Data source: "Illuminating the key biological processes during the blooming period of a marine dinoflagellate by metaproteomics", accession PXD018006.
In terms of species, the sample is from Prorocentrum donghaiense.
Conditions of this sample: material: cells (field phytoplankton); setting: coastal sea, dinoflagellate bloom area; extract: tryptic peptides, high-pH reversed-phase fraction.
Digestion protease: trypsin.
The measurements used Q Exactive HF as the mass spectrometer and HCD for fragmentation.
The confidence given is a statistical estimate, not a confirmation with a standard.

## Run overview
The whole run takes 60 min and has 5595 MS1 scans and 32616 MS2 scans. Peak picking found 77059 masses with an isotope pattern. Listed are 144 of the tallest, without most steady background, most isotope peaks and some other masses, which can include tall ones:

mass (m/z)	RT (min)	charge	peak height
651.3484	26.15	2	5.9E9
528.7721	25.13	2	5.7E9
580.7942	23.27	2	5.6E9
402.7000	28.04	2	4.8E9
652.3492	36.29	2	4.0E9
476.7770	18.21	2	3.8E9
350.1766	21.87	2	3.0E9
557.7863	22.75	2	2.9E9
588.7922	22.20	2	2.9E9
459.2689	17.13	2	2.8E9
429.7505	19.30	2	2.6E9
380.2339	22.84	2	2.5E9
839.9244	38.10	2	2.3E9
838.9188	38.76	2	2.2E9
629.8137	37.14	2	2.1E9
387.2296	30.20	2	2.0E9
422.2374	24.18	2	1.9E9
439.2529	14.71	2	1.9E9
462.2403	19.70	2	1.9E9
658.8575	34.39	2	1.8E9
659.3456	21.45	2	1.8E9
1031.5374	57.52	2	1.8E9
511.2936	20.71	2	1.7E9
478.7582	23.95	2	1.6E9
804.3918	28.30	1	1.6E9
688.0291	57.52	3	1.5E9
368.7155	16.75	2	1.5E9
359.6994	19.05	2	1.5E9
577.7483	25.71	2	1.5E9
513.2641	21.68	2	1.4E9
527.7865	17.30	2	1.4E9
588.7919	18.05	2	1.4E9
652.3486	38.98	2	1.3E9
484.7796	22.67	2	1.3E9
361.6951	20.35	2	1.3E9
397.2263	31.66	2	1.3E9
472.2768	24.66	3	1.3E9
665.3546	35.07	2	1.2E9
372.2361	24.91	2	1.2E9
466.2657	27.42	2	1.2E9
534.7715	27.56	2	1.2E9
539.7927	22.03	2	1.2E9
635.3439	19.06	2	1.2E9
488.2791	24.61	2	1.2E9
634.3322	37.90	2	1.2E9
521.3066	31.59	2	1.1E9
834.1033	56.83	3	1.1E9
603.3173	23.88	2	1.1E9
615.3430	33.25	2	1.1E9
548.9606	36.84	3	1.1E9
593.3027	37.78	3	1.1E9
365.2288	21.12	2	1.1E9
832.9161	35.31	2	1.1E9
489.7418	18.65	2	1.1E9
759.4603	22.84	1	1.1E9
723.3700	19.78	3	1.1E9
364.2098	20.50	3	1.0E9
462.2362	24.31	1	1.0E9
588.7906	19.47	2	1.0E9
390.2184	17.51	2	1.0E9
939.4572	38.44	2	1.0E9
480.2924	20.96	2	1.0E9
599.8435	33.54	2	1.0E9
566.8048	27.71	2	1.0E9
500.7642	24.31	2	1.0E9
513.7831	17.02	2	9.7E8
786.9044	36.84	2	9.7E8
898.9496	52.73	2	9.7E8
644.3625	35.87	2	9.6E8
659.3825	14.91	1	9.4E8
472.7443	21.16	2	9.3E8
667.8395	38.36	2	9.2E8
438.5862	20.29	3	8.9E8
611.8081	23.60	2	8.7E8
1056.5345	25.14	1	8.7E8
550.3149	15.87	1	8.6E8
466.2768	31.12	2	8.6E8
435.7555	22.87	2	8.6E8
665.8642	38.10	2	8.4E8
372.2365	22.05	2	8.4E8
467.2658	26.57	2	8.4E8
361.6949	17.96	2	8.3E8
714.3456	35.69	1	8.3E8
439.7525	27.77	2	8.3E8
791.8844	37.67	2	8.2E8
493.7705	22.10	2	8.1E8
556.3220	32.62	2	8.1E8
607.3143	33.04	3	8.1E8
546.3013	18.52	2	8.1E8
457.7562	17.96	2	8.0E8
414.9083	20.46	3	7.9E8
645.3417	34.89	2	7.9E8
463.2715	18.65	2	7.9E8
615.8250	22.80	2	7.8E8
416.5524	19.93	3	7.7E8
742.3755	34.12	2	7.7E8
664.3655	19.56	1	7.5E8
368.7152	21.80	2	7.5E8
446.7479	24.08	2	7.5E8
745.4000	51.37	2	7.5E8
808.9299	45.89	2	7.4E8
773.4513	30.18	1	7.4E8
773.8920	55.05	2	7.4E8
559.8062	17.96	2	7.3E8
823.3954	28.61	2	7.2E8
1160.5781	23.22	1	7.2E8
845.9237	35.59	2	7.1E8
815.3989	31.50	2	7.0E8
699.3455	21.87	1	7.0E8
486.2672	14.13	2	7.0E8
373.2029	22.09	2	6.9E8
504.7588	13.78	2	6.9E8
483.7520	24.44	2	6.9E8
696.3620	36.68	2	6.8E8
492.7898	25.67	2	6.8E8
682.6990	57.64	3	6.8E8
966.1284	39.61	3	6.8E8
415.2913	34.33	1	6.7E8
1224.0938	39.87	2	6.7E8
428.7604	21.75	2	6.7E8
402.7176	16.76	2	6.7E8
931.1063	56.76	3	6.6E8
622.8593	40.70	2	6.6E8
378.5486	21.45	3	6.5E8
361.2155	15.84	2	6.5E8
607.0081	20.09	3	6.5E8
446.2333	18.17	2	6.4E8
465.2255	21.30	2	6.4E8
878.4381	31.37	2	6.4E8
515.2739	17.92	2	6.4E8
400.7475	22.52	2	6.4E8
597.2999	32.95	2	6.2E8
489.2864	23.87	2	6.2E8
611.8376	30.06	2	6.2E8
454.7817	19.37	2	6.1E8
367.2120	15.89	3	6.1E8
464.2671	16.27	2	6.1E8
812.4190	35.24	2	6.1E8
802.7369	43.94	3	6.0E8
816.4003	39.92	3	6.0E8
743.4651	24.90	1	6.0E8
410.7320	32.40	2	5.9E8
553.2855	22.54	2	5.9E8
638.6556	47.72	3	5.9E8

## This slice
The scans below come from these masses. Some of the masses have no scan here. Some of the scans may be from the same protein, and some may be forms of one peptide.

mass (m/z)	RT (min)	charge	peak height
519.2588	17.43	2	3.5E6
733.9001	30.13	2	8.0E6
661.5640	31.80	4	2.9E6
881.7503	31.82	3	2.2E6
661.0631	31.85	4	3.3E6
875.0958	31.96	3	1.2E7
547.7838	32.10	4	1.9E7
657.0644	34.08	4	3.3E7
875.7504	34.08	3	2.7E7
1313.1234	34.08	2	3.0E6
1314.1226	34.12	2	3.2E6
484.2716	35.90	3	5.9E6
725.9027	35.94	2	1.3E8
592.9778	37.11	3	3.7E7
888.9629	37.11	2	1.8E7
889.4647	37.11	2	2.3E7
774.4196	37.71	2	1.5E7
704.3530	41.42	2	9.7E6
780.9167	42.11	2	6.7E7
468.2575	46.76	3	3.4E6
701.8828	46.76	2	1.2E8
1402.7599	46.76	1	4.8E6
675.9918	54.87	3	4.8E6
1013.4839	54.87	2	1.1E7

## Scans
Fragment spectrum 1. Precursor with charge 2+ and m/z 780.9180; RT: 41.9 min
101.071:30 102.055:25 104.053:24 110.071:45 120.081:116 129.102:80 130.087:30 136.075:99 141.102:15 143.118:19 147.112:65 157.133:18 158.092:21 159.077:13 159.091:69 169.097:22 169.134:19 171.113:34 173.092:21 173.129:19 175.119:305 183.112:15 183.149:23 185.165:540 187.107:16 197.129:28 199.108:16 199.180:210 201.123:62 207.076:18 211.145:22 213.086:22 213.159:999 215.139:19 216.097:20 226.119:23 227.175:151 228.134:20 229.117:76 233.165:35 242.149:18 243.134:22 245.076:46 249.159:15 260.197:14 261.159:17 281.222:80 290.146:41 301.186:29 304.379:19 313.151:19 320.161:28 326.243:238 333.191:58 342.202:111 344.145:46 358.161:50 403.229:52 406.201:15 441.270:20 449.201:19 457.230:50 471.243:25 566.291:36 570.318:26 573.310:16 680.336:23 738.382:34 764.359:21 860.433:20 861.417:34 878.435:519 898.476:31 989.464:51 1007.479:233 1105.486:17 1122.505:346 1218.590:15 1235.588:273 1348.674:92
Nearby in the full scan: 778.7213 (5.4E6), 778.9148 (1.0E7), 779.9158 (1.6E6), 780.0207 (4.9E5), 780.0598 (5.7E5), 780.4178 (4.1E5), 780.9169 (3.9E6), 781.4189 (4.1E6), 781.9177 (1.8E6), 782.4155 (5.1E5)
Match: VLILDEPTNYLDR
Confidence in the match: firm, 99%
Protein: ABC transporter domain-containing protein (PCOR1329_LOCUS23944, A0ABN9RVK7, Prorocentrum cordatum)
Fragment matches:
175.119	y1
290.146	y2
403.229	y3
566.291	y4
680.336	y5
878.435	y7
1007.479	y8
1122.505	y9
1235.588	y10
1348.674	y11
213.159	b2
326.243	b3
158.092	y1-17
764.359	y6-17
860.433	y7-18
861.417	y7-17
989.464	y8-18
1105.486	y9-17
185.165	a2
171.113	internal-PT-28
199.108	internal-PT
199.180	internal-LI-28
201.123	internal-LD-28
216.097	internal-TN
227.175	internal-LI
229.117	internal-LD
245.076	internal-DE
313.151	internal-PTN
342.202	internal-ILD
358.161	internal-LDE
471.243	internal-ILDE
102.055	E immonium
136.075	Y immonium

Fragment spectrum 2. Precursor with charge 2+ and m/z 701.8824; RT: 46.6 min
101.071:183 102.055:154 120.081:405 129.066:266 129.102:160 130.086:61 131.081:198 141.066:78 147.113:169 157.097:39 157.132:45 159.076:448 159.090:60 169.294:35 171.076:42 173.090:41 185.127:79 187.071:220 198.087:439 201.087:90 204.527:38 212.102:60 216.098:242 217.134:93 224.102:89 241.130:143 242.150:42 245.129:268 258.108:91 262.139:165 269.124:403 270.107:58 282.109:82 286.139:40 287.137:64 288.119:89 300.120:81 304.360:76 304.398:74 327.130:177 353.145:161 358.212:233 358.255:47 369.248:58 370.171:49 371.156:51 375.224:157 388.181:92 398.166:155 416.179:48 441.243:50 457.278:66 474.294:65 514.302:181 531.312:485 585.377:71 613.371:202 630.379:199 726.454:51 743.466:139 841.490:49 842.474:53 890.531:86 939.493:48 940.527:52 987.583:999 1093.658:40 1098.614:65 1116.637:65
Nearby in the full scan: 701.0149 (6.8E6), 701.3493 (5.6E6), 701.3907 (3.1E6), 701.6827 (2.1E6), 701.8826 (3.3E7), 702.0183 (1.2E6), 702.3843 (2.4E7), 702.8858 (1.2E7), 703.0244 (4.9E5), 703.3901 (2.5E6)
Match: GASAEPFLVGVLDK
Confidence in the match: firm, 99%
Protein: ABC transporter domain-containing protein (PCOR1329_LOCUS23944, A0ABN9RVK7, Prorocentrum cordatum)
Fragment matches:
147.113	y1
262.139	y2
375.224	y3
474.294	y4
531.312	y5
630.379	y6
743.466	y7
890.531	y8
987.583	y9
1116.637	y10
129.066	b2
216.098	b3
287.137	b4
416.179	b5
129.102	y1-18
130.086	y1-17
1098.614	y10-18
198.087	b3-18
269.124	b4-18
398.166	b5-18
101.071	a2
388.181	a5
131.081	internal-AS-28
141.066	internal-AS-18
157.097	internal-VG
159.076	internal-AS
173.090	internal-AE-28
201.087	internal-AE
217.134	internal-PF-28
245.129	internal-PF
270.107	internal-SAE-18
288.119	internal-SAE
358.212	internal-PFL
369.248	internal-LVGV
457.278	internal-PFLV
514.302	internal-PFLVG
613.371	internal-PFLVGV
102.055	E immonium
120.081	F immonium

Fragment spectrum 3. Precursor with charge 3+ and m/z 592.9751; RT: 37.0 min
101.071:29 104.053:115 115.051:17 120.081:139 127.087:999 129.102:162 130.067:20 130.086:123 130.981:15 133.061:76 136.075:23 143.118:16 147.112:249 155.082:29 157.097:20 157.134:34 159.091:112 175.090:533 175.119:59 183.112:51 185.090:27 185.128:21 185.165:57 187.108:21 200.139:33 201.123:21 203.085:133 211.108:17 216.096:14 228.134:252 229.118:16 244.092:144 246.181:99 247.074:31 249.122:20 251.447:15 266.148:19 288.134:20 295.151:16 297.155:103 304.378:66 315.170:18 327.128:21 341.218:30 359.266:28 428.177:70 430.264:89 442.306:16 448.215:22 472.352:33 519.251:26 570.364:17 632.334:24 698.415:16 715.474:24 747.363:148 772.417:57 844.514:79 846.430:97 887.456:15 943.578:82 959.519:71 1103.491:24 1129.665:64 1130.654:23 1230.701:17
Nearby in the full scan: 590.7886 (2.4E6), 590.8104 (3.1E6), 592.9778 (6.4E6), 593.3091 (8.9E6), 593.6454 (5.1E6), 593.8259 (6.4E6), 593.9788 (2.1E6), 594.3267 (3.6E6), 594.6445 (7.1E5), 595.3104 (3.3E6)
Match: AMDQTTWVEKDILVK
Confidence in the match: good, 90%
Protein: ABC transporter domain-containing protein (PCOR1329_LOCUS23944, A0ABN9RVK7, Prorocentrum cordatum)
Fragment matches:
147.112	y1
246.181	y2
359.266	y3
472.352	y4
715.474	y6
844.514	y7
943.578	y8
1129.665	y9
1230.701	y10
203.085	b2
129.102	y1-18
130.086	y1-17
175.090	a2
101.071	Q immonium
104.053	M immonium
159.091	W immonium

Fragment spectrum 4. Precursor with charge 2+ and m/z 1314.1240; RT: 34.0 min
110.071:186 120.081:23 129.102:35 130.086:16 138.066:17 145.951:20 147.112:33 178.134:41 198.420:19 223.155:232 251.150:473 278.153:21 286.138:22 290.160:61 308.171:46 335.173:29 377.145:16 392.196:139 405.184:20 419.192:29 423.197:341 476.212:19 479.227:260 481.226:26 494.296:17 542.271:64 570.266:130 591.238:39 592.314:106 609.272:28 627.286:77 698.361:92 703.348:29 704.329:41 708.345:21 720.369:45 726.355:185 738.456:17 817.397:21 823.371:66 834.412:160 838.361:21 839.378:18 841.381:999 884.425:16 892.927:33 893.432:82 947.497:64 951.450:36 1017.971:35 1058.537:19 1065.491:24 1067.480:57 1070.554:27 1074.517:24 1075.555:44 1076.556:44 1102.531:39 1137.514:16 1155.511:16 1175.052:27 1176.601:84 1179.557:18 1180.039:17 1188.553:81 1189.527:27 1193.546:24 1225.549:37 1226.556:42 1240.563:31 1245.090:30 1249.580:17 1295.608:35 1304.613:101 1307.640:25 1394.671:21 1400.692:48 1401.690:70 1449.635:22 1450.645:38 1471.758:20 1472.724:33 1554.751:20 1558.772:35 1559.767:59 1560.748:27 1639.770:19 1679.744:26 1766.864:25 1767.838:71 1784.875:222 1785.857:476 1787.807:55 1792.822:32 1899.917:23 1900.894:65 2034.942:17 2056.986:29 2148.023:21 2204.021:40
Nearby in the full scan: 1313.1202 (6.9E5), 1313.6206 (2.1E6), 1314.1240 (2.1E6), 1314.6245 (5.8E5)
Match: HLGDFGVDPESASHTQ[Deamidated]INQLSGGMK as its M+1 isotope
Confidence in the match: good, 90%
Protein: ABC transporter domain-containing protein (PCOR1329_LOCUS23944, A0ABN9RVK7, Prorocentrum cordatum)
Fragment matches:
147.112	y1
278.153	y2
335.173	y3
392.196	y4
479.227	y5
592.314	y6
720.369	y7
834.412	y8
947.497	y9
1076.556	y10
1401.690	y13
1472.724	y14
1559.767	y15
1785.857	y17
893.432	y17^2
1900.894	y18
2056.986	y20
2204.021	y21
1102.531	y21^2
1188.553	y23^2
1245.090	y24^2
251.150	b2
308.171	b3
423.197	b4
570.266	b5
627.286	b6
726.355	b7
841.381	b8
1067.480	b10
1225.549	b12
1449.635	b14
1679.744	b16
1792.822	b17
2034.942	b19
1017.971	b19^2
2148.023	b20
1074.517	b20^2
1175.052	b23^2
1240.563	b24^2
129.102	y1-18
130.086	y1-17
703.348	y7-17
817.397	y8-17
1058.537	y10-18
1767.838	y17-18
884.425	y17-18^2
1179.557	y23-18^2
1180.039	y23-17^2
290.160	b3-18
405.184	b4-18
609.272	b6-18
708.345	b7-18
823.371	b8-18
1065.491	b20-18^2
1137.514	b22-18^2
223.155	a2
542.271	a5
698.361	a7
1304.613	p-18^2
286.138	internal-LGD
377.145	internal-GDFG
419.192	internal-DFGV
110.071	H immonium
120.081	F immonium
1226.556	b12 isotope
1450.645	b14 isotope

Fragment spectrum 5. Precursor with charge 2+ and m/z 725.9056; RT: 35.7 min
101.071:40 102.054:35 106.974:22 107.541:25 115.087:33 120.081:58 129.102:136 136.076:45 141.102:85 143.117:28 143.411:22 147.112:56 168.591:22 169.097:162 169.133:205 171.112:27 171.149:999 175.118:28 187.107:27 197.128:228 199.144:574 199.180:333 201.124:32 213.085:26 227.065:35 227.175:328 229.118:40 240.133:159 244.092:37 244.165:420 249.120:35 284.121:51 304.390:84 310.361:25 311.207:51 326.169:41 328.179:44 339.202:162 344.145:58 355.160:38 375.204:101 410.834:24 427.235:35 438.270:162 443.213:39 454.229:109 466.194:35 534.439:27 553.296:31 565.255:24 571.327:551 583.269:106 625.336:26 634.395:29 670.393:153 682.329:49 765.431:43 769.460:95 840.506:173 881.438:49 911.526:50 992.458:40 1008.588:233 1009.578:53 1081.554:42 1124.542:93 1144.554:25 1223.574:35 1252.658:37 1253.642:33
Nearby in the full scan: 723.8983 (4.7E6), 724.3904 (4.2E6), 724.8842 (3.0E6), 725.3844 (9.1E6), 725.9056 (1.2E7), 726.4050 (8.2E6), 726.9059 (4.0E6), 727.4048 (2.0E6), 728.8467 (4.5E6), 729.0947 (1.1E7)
Match: VVEDPAAVVPVMPK
Confidence in the match: firm, 99%
Protein: a variant or close relative of ABC transporter domain-containing protein (PCOR1329_LOCUS23944, A0ABN9RVK7, Prorocentrum cordatum)
Fragment matches:
147.112	y1
244.165	y2
375.204	y3
571.327	y5
670.393	y6
769.460	y7
840.506	y8
911.526	y9
1008.588	y10
1252.658	y12
199.144	b2
443.213	b4
682.329	b7
129.102	y1-18
171.149	a2
141.102	internal-PA-28
143.117	internal-AV-28
169.097	internal-PA
169.133	internal-VP-28
171.112	internal-AV
197.128	internal-VP
201.124	internal-VE-28
213.085	internal-DP
229.118	internal-VE
240.133	internal-PAA
284.121	internal-DPA
339.202	internal-PAAV
344.145	internal-VED
355.160	internal-DPAA
427.235	internal-VPVM
438.270	internal-PAAVV
102.054	E immonium

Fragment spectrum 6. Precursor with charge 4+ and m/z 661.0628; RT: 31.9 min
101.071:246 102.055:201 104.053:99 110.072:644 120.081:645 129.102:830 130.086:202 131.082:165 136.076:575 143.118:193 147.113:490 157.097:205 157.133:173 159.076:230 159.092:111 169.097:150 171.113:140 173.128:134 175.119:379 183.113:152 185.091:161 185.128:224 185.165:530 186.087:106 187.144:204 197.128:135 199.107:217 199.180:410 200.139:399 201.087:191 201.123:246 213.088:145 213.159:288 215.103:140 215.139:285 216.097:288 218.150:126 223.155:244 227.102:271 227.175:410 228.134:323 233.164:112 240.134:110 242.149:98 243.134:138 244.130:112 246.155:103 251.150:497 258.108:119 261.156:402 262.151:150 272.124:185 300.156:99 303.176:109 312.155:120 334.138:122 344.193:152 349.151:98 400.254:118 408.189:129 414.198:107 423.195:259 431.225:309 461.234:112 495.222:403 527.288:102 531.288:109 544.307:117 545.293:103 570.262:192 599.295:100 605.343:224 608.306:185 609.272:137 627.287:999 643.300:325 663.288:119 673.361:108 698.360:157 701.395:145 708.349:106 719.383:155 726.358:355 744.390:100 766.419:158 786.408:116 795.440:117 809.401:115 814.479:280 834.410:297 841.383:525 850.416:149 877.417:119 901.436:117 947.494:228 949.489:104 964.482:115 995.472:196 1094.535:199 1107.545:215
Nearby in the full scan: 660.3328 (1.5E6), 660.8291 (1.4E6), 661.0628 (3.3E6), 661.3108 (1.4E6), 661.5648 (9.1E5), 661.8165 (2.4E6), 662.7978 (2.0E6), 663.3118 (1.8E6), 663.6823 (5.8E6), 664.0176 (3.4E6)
Match: HLGDFGVDPESASHTQINQLSGGM[Oxidation]K
Confidence in the match: good, 90%
Protein: ABC transporter domain-containing protein (PCOR1329_LOCUS23944, A0ABN9RVK7, Prorocentrum cordatum)
Fragment matches:
147.113	y1
408.189	y4
495.222	y5
608.306	y6
251.150	b2
423.195	b4
570.262	b5
627.287	b6
726.358	b7
841.383	b8
129.102	y1-18
130.086	y1-17
344.193	y4-64
431.225	y5-64
544.307	y6-64
786.408	y8-64
609.272	b6-18
708.349	b7-18
223.155	a2
599.295	a6
698.360	a7
272.124	internal-GVD
312.155	internal-VDP
101.071	Q immonium
102.055	E immonium
104.053	M immonium
110.072	H immonium
120.081	F immonium

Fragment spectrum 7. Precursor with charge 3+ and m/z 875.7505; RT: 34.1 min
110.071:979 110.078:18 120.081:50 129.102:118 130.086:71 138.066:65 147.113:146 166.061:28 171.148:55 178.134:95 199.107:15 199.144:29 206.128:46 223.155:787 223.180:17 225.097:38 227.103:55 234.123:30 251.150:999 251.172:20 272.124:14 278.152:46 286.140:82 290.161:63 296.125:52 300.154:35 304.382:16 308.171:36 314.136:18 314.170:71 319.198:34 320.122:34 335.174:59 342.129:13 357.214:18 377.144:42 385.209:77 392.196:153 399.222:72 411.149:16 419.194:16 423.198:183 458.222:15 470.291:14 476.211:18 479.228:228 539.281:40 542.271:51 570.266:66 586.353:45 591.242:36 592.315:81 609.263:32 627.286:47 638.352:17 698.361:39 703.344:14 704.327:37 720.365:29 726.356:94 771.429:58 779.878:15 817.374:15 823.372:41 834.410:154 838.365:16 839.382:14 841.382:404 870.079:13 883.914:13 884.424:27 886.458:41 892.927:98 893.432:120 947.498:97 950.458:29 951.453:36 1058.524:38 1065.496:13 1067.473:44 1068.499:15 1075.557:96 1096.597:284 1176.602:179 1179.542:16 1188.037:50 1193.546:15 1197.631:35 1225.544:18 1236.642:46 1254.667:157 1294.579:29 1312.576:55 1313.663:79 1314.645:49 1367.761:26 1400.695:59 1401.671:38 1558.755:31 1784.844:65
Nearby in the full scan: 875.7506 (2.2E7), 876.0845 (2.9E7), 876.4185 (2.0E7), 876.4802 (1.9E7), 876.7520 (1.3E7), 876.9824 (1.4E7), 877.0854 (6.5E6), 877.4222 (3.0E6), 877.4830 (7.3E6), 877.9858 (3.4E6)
Relative to scan 6, the neutral mass is about 15.99 Da lighter. Shared peaks include that scan's b2, b4, b5, b6, b7, b8 and y1. Moved by the same mass: that scan's y4 to 392.196, y5 to 479.228, y6 to 592.315.
Match: HLGDFGVDPESASHTQINQLSGGMK
Confidence in the match: firm, 99%
Protein: ABC transporter domain-containing protein (PCOR1329_LOCUS23944, A0ABN9RVK7, Prorocentrum cordatum)
Fragment matches:
147.113	y1
278.152	y2
335.174	y3
392.196	y4
479.228	y5
592.315	y6
720.365	y7
834.410	y8
947.498	y9
1075.557	y10
1176.602	y11
1313.663	y12
1400.695	y13
1558.755	y15
779.878	y15^2
1784.844	y17
892.927	y17^2
950.458	y18^2
1188.037	y23^2
251.150	b2
308.171	b3
423.198	b4
570.266	b5
627.286	b6
726.356	b7
841.382	b8
1067.473	b10
1225.544	b12
1312.576	b13
129.102	y1-18
130.086	y1-17
703.344	y7-17
817.374	y8-17
1058.524	y10-17
883.914	y17-18^2
884.424	y17-17^2
1179.542	y23-17^2
290.161	b3-18
823.372	b8-18
1294.579	b13-18
1065.496	b20-17^2
223.155	a2
542.271	a5
698.361	a7
870.079	p-17^3
199.107	internal-PE-28
225.097	internal-SH
227.103	internal-PE
272.124	internal-GVD
286.140	internal-LGD
296.125	internal-PES-18
314.136	internal-PES
320.122	internal-GDF
342.129	internal-DPE
377.144	internal-GDFG
419.194	internal-DFGV
609.263	internal-PESASH
110.071	H immonium
120.081	F immonium
893.432	y17^2 isotope
Probable co-eluting peptide: VVDALGTPIDGQGPIATK (2+, m/z 876.48): b2 199.144, b3 314.170, y3 319.198, b4 385.209, y6 586.353, y8 771.429, y9 886.458, y11 1096.597, y13 1254.667

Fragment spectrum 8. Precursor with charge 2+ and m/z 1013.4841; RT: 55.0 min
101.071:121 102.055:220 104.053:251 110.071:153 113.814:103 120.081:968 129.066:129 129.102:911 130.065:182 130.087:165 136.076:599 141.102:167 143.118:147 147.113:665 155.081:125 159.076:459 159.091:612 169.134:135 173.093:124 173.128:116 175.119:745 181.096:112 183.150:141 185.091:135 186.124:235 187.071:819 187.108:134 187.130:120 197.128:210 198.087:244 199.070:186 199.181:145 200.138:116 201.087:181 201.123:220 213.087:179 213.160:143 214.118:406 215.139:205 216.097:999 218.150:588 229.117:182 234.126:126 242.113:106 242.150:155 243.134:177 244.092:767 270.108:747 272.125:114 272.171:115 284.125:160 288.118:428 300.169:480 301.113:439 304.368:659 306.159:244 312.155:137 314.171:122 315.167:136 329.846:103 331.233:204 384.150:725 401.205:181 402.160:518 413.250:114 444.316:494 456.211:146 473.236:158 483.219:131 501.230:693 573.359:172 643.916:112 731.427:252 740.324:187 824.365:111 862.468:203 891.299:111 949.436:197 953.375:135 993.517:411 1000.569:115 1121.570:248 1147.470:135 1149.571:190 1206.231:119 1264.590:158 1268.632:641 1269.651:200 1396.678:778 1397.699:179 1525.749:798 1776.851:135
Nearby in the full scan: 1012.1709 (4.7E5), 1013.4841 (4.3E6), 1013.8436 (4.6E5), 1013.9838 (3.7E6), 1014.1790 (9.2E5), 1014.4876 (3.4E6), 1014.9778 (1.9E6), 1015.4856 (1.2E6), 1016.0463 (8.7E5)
Match: DATNVEGAFQMMSAELIAK
Confidence in the match: firm, 99%
Protein: Ras-related protein Rab-1A (PCOR1329_LOCUS18079, A0ABN9R7T8, Prorocentrum cordatum)
Fragment matches:
147.113	y1
218.150	y2
331.233	y3
444.316	y4
573.359	y5
731.427	y7
862.468	y8
993.517	y9
1121.570	y10
1268.632	y11
187.071	b2
288.118	b3
402.160	b4
501.230	b5
129.102	y1-18
130.087	y1-17
200.138	y2-18
201.123	y2-17
270.108	b3-18
384.150	b4-18
483.219	b5-18
740.324	b8-18
1147.470	b11-17
159.076	a2
473.236	a5
129.066	internal-GA
155.081	internal-AT-18
173.093	internal-AT
186.124	internal-NV-28
198.087	internal-TN-18
201.087	internal-AE
214.118	internal-NV
215.139	internal-EL-28
216.097	internal-TN
229.117	internal-VE
243.134	internal-EL
314.171	internal-AEL
315.167	internal-TNV
101.071	Q immonium
102.055	E immonium
104.053	M immonium
120.081	F immonium

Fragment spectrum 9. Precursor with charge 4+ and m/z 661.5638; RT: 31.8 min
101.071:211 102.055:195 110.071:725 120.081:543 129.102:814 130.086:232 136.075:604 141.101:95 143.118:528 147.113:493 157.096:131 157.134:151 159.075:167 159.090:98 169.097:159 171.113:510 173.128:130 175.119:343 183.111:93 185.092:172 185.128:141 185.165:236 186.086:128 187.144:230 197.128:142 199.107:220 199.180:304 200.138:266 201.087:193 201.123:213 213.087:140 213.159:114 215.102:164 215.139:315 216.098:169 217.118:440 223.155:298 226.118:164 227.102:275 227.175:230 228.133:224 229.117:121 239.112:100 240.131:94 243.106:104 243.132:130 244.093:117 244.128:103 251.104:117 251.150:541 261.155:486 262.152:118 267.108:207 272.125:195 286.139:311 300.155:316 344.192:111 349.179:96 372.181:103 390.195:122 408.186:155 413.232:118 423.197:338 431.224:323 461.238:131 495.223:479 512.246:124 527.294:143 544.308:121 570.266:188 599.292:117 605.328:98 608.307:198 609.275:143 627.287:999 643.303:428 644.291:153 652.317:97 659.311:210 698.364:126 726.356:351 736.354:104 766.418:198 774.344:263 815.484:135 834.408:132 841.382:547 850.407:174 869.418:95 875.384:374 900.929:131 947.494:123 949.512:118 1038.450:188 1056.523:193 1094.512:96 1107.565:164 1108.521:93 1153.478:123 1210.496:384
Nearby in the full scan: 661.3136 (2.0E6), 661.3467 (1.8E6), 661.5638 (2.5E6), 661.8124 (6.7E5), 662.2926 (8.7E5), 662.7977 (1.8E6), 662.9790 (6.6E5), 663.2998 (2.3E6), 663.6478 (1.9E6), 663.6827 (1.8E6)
Match: HLGDFGVDPESASHTQINQLSGGM[Oxidation]K as its M+2 isotope
Confidence in the match: firm, 99%
Protein: ABC transporter domain-containing protein (PCOR1329_LOCUS23944, A0ABN9RVK7, Prorocentrum cordatum)
Fragment matches:
147.113	y1
495.223	y5
608.307	y6
850.407	y8
900.929	y17^2
251.150	b2
423.197	b4
570.266	b5
627.287	b6
726.356	b7
841.382	b8
129.102	y1-18
130.086	y1-17
344.192	y4-64
431.224	y5-64
239.112	y5-18^2
544.308	y6-64
609.275	b6-18
1108.521	b21-18^2
223.155	a2
599.292	a6
698.364	a7
272.125	internal-GVD
286.139	internal-LGD
101.071	Q immonium
102.055	E immonium
110.071	H immonium
120.081	F immonium

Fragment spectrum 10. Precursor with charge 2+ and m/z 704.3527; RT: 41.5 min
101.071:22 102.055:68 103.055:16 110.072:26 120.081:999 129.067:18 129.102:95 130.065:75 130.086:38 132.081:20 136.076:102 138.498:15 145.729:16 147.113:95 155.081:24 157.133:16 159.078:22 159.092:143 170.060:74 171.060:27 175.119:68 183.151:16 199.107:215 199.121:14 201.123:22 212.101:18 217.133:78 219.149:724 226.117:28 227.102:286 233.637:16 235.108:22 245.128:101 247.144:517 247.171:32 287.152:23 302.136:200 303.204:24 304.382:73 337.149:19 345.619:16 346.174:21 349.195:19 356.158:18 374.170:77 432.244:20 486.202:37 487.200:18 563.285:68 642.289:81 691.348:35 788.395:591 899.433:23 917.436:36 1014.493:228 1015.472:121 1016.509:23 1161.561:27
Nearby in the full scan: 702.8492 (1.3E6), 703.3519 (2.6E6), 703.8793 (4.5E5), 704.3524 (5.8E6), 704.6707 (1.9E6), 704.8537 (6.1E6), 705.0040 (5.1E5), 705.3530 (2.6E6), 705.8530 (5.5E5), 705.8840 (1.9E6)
Match: FVFPEPGAMEGVK
Confidence in the match: firm, 99%
Protein: ABC transporter domain-containing protein (PCOR1329_LOCUS23944, A0ABN9RVK7, Prorocentrum cordatum)
Fragment matches:
147.113	y1
303.204	y3
432.244	y4
563.285	y5
691.348	y7
346.174	y7^2
788.395	y8
917.436	y9
1014.493	y10
1161.561	y11
247.144	b2
129.102	y1-18
130.086	y1-17
899.433	y9-18
219.149	a2
101.071	internal-GA-28
129.067	internal-GA
155.081	internal-PG
199.107	internal-PE-28
217.133	internal-FP-28
226.117	internal-PGA
227.102	internal-PE
245.128	internal-FP
356.158	internal-FPE-18
374.170	internal-FPE
486.202	internal-PGAME
102.055	E immonium
120.081	F immonium

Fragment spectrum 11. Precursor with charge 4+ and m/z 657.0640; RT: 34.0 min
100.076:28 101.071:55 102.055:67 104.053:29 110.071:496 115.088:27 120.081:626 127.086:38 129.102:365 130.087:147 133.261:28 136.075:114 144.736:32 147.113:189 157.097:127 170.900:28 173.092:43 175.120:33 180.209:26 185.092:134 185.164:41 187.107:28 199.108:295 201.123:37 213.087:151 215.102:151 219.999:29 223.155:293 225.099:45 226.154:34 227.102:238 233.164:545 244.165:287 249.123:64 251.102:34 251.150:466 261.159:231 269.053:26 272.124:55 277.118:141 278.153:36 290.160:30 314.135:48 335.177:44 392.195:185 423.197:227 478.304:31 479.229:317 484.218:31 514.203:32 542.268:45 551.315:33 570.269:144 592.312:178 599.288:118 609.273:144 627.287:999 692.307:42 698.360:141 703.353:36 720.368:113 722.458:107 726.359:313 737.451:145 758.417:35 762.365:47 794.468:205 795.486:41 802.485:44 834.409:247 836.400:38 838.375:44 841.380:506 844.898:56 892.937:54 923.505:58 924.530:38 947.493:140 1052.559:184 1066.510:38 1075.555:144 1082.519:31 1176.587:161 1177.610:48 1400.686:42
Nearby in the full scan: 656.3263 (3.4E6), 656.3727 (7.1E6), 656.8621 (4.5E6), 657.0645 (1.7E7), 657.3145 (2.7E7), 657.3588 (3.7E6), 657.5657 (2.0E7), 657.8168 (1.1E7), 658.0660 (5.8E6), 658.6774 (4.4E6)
The same neutral mass as scan 7, in a different charge state and at about the same time. Shared peaks include that scan's y6, y7, y8, y9, y10, y11, y13 and y17^2.
Match: HLGDFGVDPESASHTQINQLSGGMK
Confidence in the match: firm, 99%
Protein: ABC transporter domain-containing protein (PCOR1329_LOCUS23944, A0ABN9RVK7, Prorocentrum cordatum)
Fragment matches:
147.113	y1
278.153	y2
335.177	y3
392.195	y4
479.229	y5
592.312	y6
720.368	y7
834.409	y8
947.493	y9
1075.555	y10
1176.587	y11
1400.686	y13
892.937	y17^2
251.150	b2
423.197	b4
570.269	b5
627.287	b6
726.359	b7
841.380	b8
129.102	y1-18
130.087	y1-17
703.353	y7-17
290.160	b3-18
609.273	b6-18
223.155	a2
542.268	a5
599.288	a6
698.360	a7
157.097	internal-GV
185.092	internal-DP-28
187.107	internal-VD-28
199.108	internal-PE-28
201.123	internal-LS
213.087	internal-DP
215.102	internal-VD
225.099	internal-SH
227.102	internal-PE
272.124	internal-GVD
314.135	internal-PES
101.071	Q immonium
102.055	E immonium
104.053	M immonium
110.071	H immonium
120.081	F immonium

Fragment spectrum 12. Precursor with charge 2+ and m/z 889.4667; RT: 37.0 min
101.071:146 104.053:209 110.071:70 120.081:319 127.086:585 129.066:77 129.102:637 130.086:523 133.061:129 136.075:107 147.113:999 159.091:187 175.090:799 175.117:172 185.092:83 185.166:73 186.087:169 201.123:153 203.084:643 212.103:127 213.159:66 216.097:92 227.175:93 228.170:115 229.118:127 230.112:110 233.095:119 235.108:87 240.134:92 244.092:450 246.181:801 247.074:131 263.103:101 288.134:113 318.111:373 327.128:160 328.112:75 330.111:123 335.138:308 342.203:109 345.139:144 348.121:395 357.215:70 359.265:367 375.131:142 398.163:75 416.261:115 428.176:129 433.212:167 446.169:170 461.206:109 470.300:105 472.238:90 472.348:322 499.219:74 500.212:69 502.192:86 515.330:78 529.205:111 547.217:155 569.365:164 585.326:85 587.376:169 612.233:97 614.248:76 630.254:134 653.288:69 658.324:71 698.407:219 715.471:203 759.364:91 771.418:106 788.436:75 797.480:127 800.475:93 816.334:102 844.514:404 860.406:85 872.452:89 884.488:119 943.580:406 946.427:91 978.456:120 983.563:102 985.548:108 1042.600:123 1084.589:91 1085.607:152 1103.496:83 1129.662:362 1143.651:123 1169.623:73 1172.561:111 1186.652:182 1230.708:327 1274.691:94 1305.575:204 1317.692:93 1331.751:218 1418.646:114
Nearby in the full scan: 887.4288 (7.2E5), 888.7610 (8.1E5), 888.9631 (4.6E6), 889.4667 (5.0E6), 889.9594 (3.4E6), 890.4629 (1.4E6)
Match: AMDQTTWVEKDILVK as its M+1 isotope
Confidence in the match: firm, 99%
Protein: ABC transporter domain-containing protein (PCOR1329_LOCUS23944, A0ABN9RVK7, Prorocentrum cordatum)
Fragment matches:
147.113	y1
246.181	y2
359.265	y3
472.348	y4
587.376	y5
715.471	y6
844.514	y7
943.580	y8
1129.662	y9
1230.708	y10
1331.751	y11
203.084	b2
318.111	b3
446.169	b4
547.217	b5
1305.575	b11
653.288	b11^2
1418.646	b12
129.102	y1-18
130.086	y1-17
228.170	y2-18
569.365	y5-18
529.205	b5-18
630.254	b6-18
816.334	b7-18
175.090	a2
185.166	internal-LV-28
201.123	internal-VE-28
212.103	internal-QT-18
213.159	internal-LV
216.097	internal-DQ-28
227.175	internal-IL
229.118	internal-VE
230.112	internal-QT
244.092	internal-DQ
247.074	internal-MD
288.134	internal-TW
327.128	internal-DQT-18
342.203	internal-DIL
345.139	internal-DQT
357.215	internal-VEK
375.131	internal-MDQ
472.238	internal-VEKD
101.071	Q immonium
104.053	M immonium
159.091	W immonium

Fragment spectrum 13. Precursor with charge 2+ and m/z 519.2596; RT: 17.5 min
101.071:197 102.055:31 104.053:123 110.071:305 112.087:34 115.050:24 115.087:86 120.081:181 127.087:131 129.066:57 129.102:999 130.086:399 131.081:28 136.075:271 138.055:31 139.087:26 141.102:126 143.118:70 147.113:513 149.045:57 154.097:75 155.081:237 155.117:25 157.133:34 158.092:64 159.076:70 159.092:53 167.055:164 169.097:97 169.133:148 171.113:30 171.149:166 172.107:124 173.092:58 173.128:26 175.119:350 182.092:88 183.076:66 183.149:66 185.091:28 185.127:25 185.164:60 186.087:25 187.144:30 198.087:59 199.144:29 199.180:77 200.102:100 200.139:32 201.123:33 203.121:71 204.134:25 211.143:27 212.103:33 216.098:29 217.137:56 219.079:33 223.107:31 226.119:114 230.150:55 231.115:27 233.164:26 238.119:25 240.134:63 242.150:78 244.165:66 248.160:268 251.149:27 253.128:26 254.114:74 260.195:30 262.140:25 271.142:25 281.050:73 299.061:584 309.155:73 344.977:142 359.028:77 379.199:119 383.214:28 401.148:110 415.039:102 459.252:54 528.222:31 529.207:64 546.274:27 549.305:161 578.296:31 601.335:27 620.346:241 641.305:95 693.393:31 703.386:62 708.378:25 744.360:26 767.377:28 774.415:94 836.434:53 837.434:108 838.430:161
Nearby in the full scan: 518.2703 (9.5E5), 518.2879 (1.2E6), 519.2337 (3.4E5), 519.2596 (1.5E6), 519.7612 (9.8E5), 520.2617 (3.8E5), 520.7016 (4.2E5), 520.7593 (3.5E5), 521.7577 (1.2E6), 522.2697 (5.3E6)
Match: QAAM[Oxidation]AGLMTK
Confidence in the match: firm, 99%
Protein: ABC transporter domain-containing protein (PCOR1329_LOCUS23944, A0ABN9RVK7, Prorocentrum cordatum)
Fragment matches:
147.113	y1
248.160	y2
379.199	y3
549.305	y5
620.346	y6
767.377	y7
200.102	b2
271.142	b3
129.102	y1-18
130.086	y1-17
230.150	y2-18
774.415	y8-64
182.092	b2-18
183.076	b2-17
253.128	b3-18
254.114	b3-17
401.148	b4-17
528.222	b6-18
529.207	b6-17
641.305	b7-18
101.071	a1
172.107	a2
242.150	internal-AGL
104.053	M immonium

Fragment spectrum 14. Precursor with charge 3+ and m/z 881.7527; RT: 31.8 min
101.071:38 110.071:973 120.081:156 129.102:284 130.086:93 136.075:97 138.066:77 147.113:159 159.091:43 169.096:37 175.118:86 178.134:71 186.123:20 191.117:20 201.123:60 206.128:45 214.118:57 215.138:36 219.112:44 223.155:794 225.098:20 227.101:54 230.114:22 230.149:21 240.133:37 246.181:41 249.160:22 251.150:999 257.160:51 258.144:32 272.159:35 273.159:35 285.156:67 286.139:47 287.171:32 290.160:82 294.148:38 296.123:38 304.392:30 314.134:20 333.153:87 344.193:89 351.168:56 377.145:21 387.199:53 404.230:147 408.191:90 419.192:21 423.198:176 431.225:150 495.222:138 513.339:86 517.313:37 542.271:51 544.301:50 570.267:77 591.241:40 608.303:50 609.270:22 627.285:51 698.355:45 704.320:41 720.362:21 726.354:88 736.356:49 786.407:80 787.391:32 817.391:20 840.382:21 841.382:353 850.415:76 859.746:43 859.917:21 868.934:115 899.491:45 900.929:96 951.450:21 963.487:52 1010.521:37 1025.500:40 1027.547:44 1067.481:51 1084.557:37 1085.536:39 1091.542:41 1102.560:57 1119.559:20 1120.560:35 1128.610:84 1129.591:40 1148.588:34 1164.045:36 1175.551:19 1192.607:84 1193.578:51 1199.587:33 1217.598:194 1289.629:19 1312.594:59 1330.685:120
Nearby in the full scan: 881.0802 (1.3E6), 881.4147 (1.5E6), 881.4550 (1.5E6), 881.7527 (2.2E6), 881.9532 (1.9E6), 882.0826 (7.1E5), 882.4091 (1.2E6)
Match: HLGDFGVDPESASHTQINQLSGGM[Oxidation]K as its M+2 isotope
Confidence in the match: firm, 99%
Protein: ABC transporter domain-containing protein (PCOR1329_LOCUS23944, A0ABN9RVK7, Prorocentrum cordatum)
Fragment matches:
147.113	y1
294.148	y2
351.168	y3
408.191	y4
495.222	y5
608.303	y6
736.356	y7
850.415	y8
963.487	y9
1091.542	y10
1192.607	y11
900.929	y17^2
251.150	b2
423.198	b4
570.267	b5
627.285	b6
726.354	b7
841.382	b8
1067.481	b10
1312.594	b13
129.102	y1-18
130.086	y1-17
230.149	y2-64
287.171	y3-64
344.193	y4-64
431.225	y5-64
786.407	y8-64
899.491	y9-64
1027.547	y10-64
868.934	y17-64^2
290.160	b3-18
609.270	b6-18
223.155	a2
542.271	a5
859.746	p-64^3
201.123	internal-LS
225.098	internal-SH
227.101	internal-PE
230.114	internal-TQ
240.133	internal-LSG-18
258.144	internal-LSG
286.139	internal-LGD
296.123	internal-PES-18
314.134	internal-PES
377.145	internal-GDFG
419.192	internal-DFGV
101.071	Q immonium
110.071	H immonium
120.081	F immonium

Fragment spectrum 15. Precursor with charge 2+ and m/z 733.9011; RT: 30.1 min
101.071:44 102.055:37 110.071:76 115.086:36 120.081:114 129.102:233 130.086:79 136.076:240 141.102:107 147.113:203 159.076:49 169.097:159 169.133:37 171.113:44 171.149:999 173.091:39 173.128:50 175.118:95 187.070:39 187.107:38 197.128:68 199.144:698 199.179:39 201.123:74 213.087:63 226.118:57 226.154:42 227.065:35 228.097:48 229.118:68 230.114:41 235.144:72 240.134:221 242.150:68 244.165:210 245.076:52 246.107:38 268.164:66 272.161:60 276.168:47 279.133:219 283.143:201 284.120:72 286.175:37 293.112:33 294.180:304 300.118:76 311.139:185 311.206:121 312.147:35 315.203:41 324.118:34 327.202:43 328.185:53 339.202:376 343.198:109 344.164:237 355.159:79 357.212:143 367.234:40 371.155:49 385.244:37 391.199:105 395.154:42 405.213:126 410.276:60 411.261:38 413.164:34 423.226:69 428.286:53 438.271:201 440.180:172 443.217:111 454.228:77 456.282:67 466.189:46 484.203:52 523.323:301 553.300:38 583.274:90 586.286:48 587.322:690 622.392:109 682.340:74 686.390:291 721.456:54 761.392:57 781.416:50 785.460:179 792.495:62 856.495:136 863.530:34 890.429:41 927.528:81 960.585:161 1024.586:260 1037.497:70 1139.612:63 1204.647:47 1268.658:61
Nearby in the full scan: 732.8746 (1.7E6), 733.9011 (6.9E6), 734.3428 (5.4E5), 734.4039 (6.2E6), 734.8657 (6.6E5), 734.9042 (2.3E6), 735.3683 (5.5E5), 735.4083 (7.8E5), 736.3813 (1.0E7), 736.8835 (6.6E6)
Compared with scan 5, the neutral mass is about 15.99 Da heavier. The peaks in common include scan 5's b2, b4, b7, y1 and y2. Shifted by that mass: that scan's y3 to 391.199, y5 to 587.322, y6 to 686.390, y7 to 785.460, y8 to 856.495.
Match: VVEDPAAVVPVM[Oxidation]PK
Confidence in the match: firm, 99%
Protein: a variant or close relative of ABC transporter domain-containing protein (PCOR1329_LOCUS23944, A0ABN9RVK7, Prorocentrum cordatum)
Fragment matches:
147.113	y1
244.165	y2
391.199	y3
587.322	y5
686.390	y6
785.460	y7
856.495	y8
927.528	y9
1024.586	y10
1139.612	y11
1268.658	y12
199.144	b2
328.185	b3
443.217	b4
682.340	b7
781.416	b8
129.102	y1-18
130.086	y1-17
226.154	y2-18
327.202	y3-64
523.323	y5-64
622.392	y6-64
721.456	y7-64
792.495	y8-64
863.530	y9-64
960.585	y10-64
171.149	a2
240.134	internal-PAA
242.150	internal-AAV
339.202	internal-PAAV
344.164	internal-PVM[Oxidation]
355.159	internal-DPAA
367.234	internal-AVVP
413.164	internal-EDPA
438.271	internal-PAAVV
102.055	E immonium

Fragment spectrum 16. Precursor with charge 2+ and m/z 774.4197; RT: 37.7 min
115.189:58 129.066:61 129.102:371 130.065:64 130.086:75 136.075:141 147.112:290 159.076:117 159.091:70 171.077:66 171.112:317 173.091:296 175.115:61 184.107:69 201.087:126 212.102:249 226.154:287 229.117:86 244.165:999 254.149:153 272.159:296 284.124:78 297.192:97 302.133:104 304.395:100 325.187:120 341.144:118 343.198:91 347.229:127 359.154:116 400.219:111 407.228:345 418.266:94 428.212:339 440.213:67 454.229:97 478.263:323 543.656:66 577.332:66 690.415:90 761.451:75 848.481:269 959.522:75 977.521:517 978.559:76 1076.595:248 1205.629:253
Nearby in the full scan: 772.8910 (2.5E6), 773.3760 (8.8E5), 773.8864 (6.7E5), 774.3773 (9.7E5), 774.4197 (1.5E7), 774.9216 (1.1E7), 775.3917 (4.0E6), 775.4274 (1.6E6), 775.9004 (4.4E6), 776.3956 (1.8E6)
Match: IGTAEVESALVAYPK
Confidence in the match: firm, 99%
Protein: Acetyl-coenzyme A synthetase (PCOR1329_LOCUS39881, A0ABN9TK47, Prorocentrum cordatum)
Fragment matches:
147.112	y1
244.165	y2
407.228	y3
478.263	y4
577.332	y5
690.415	y6
761.451	y7
848.481	y8
977.521	y9
1076.595	y10
1205.629	y11
171.112	b2
272.159	b3
343.198	b4
129.102	y1-18
130.086	y1-17
226.154	y2-18
959.522	y9-18
254.149	b3-18
325.187	b4-18
454.229	b5-18
159.076	internal-GT
173.091	internal-TA
201.087	internal-AE
229.117	internal-EV
284.124	internal-TAE-18
302.133	internal-TAE
359.154	internal-GTAE
136.075	Y immonium

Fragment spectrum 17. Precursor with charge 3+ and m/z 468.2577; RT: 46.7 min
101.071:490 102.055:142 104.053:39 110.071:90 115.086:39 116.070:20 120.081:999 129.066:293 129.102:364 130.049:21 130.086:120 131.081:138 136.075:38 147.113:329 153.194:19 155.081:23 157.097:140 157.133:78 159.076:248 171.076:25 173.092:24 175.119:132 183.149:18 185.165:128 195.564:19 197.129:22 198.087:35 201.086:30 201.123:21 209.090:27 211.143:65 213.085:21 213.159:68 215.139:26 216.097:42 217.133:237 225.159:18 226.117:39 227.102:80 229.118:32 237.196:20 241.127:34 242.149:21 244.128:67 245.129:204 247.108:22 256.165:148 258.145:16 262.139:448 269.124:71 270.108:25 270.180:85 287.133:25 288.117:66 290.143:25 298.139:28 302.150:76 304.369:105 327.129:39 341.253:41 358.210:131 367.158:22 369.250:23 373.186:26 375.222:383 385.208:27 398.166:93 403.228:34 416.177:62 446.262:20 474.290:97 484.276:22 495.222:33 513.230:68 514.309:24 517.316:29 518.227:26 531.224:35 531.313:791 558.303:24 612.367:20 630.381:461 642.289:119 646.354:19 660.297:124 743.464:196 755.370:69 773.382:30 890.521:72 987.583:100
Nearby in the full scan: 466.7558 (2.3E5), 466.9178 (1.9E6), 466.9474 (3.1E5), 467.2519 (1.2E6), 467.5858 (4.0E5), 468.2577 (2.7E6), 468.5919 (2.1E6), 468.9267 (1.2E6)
The same neutral mass as scan 2, in a different charge state and at about the same time. The peaks in common include scan 2's y1, y2, y3, y4, y5, y6, y7 and y9.
Match: GASAEPFLVGVLDK
Confidence in the match: firm, 99%
Protein: ABC transporter domain-containing protein (PCOR1329_LOCUS23944, A0ABN9RVK7, Prorocentrum cordatum)
Fragment matches:
147.113	y1
262.139	y2
375.222	y3
474.290	y4
531.313	y5
630.381	y6
743.464	y7
987.583	y9
129.066	b2
216.097	b3
287.133	b4
416.177	b5
513.230	b6
660.297	b7
773.382	b8
129.102	y1-18
130.086	y1-17
244.128	y2-18
612.367	y6-18
198.087	b3-18
269.124	b4-18
398.166	b5-18
495.222	b6-18
642.289	b7-18
755.370	b8-18
101.071	a2
131.081	internal-AS-28
157.097	internal-VG
159.076	internal-AS
173.092	internal-AE-28
185.165	internal-LV-28
201.086	internal-AE
201.123	internal-LD-28
209.090	internal-EP-18
213.159	internal-LV
217.133	internal-PF-28
227.102	internal-EP
229.118	internal-LD
245.129	internal-PF
256.165	internal-VGV
270.108	internal-SAE-18
270.180	internal-LVG
288.117	internal-SAE
298.139	internal-AEP
358.210	internal-PFL
369.250	internal-LVGV
385.208	internal-GVLD
102.055	E immonium
120.081	F immonium

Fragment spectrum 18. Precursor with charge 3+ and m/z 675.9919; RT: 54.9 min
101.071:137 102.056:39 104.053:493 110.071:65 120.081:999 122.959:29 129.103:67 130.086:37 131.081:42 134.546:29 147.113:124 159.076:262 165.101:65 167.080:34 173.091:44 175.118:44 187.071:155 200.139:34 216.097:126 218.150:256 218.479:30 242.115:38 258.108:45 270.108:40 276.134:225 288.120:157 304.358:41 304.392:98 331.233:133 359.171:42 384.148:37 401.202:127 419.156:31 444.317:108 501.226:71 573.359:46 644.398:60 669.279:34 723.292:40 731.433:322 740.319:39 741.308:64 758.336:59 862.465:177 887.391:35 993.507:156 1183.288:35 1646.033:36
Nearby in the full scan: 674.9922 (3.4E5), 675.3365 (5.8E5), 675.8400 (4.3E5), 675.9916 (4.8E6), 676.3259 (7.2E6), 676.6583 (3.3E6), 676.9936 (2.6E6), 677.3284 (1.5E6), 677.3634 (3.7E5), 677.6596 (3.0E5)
Same neutral mass as scan 8, in a different charge state and at about the same time. Recurring here: that scan's y1, y2, y3, y4, y5, y7, y8 and y9.
Match: DATNVEGAFQMMSAELIAK
Confidence in the match: firm, 99%
Protein: Ras-related protein Rab-1A (PCOR1329_LOCUS18079, A0ABN9R7T8, Prorocentrum cordatum)
Fragment matches:
147.113	y1
218.150	y2
331.233	y3
444.317	y4
573.359	y5
644.398	y6
731.433	y7
862.465	y8
993.507	y9
187.071	b2
288.120	b3
501.226	b5
758.336	b8
129.103	y1-18
130.086	y1-17
200.139	y2-18
270.108	b3-18
384.148	b4-18
669.279	b7-18
740.319	b8-18
741.308	b8-17
887.391	b9-18
159.076	a2
173.091	internal-AT
216.097	internal-TN
258.108	internal-EGA
276.134	internal-FQ
401.202	internal-SAEL
419.156	internal-MSAE
101.071	Q immonium
102.056	E immonium
104.053	M immonium
120.081	F immonium

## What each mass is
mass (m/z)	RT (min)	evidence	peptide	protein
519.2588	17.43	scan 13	QAAM[Oxidation]AGLMTK	ABC transporter domain-containing protein (A0ABN9RVK7)
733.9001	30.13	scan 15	VVEDPAAVVPVM[Oxidation]PK	a variant or close relative of ABC transporter domain-containing protein (A0ABN9RVK7)
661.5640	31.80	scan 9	HLGDFGVDPESASHTQINQLSGGM[Oxidation]K as its M+2 isotope	ABC transporter domain-containing protein (A0ABN9RVK7)
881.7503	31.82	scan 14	HLGDFGVDPESASHTQINQLSGGM[Oxidation]K as its M+2 isotope	ABC transporter domain-containing protein (A0ABN9RVK7)
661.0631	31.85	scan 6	HLGDFGVDPESASHTQINQLSGGM[Oxidation]K	ABC transporter domain-containing protein (A0ABN9RVK7)
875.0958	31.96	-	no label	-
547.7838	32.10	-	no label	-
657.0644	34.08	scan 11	HLGDFGVDPESASHTQINQLSGGMK	ABC transporter domain-containing protein (A0ABN9RVK7)
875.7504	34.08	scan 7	HLGDFGVDPESASHTQINQLSGGMK	ABC transporter domain-containing protein (A0ABN9RVK7)
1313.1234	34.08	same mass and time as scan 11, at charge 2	HLGDFGVDPESASHTQINQLSGGMK	ABC transporter domain-containing protein (A0ABN9RVK7)
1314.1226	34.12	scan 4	HLGDFGVDPESASHTQ[Deamidated]INQLSGGMK as its M+1 isotope	ABC transporter domain-containing protein (A0ABN9RVK7)
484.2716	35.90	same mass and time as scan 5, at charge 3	VVEDPAAVVPVMPK	a variant or close relative of ABC transporter domain-containing protein (A0ABN9RVK7)
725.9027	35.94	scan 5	VVEDPAAVVPVMPK	a variant or close relative of ABC transporter domain-containing protein (A0ABN9RVK7)
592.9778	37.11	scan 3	AMDQTTWVEKDILVK	ABC transporter domain-containing protein (A0ABN9RVK7)
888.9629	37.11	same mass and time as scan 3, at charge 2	AMDQTTWVEKDILVK	ABC transporter domain-containing protein (A0ABN9RVK7)
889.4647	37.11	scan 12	AMDQTTWVEKDILVK as its M+1 isotope	ABC transporter domain-containing protein (A0ABN9RVK7)
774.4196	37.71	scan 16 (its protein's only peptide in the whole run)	IGTAEVESALVAYPK	Acetyl-coenzyme A synthetase (A0ABN9TK47) (rests on one peptide)
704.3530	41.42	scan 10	FVFPEPGAMEGVK	ABC transporter domain-containing protein (A0ABN9RVK7)
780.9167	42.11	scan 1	VLILDEPTNYLDR	ABC transporter domain-containing protein (A0ABN9RVK7)
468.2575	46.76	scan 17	GASAEPFLVGVLDK	ABC transporter domain-containing protein (A0ABN9RVK7)
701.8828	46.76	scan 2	GASAEPFLVGVLDK	ABC transporter domain-containing protein (A0ABN9RVK7)
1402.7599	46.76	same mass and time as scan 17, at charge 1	GASAEPFLVGVLDK	ABC transporter domain-containing protein (A0ABN9RVK7)
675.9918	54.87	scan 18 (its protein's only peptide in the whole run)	DATNVEGAFQMMSAELIAK	Ras-related protein Rab-1A (A0ABN9R7T8) (rests on one peptide)
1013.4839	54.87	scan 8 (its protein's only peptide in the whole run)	DATNVEGAFQMMSAELIAK	Ras-related protein Rab-1A (A0ABN9R7T8) (rests on one peptide)

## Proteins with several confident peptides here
- Scans 1, 2, 3, 4, 5, 6, 7, 9, 10, 11, 12, 13, 14, 15 and 17: 7 peptides of ABC transporter domain-containing protein (PCOR1329_LOCUS23944, A0ABN9RVK7, Prorocentrum cordatum) or of its close relatives.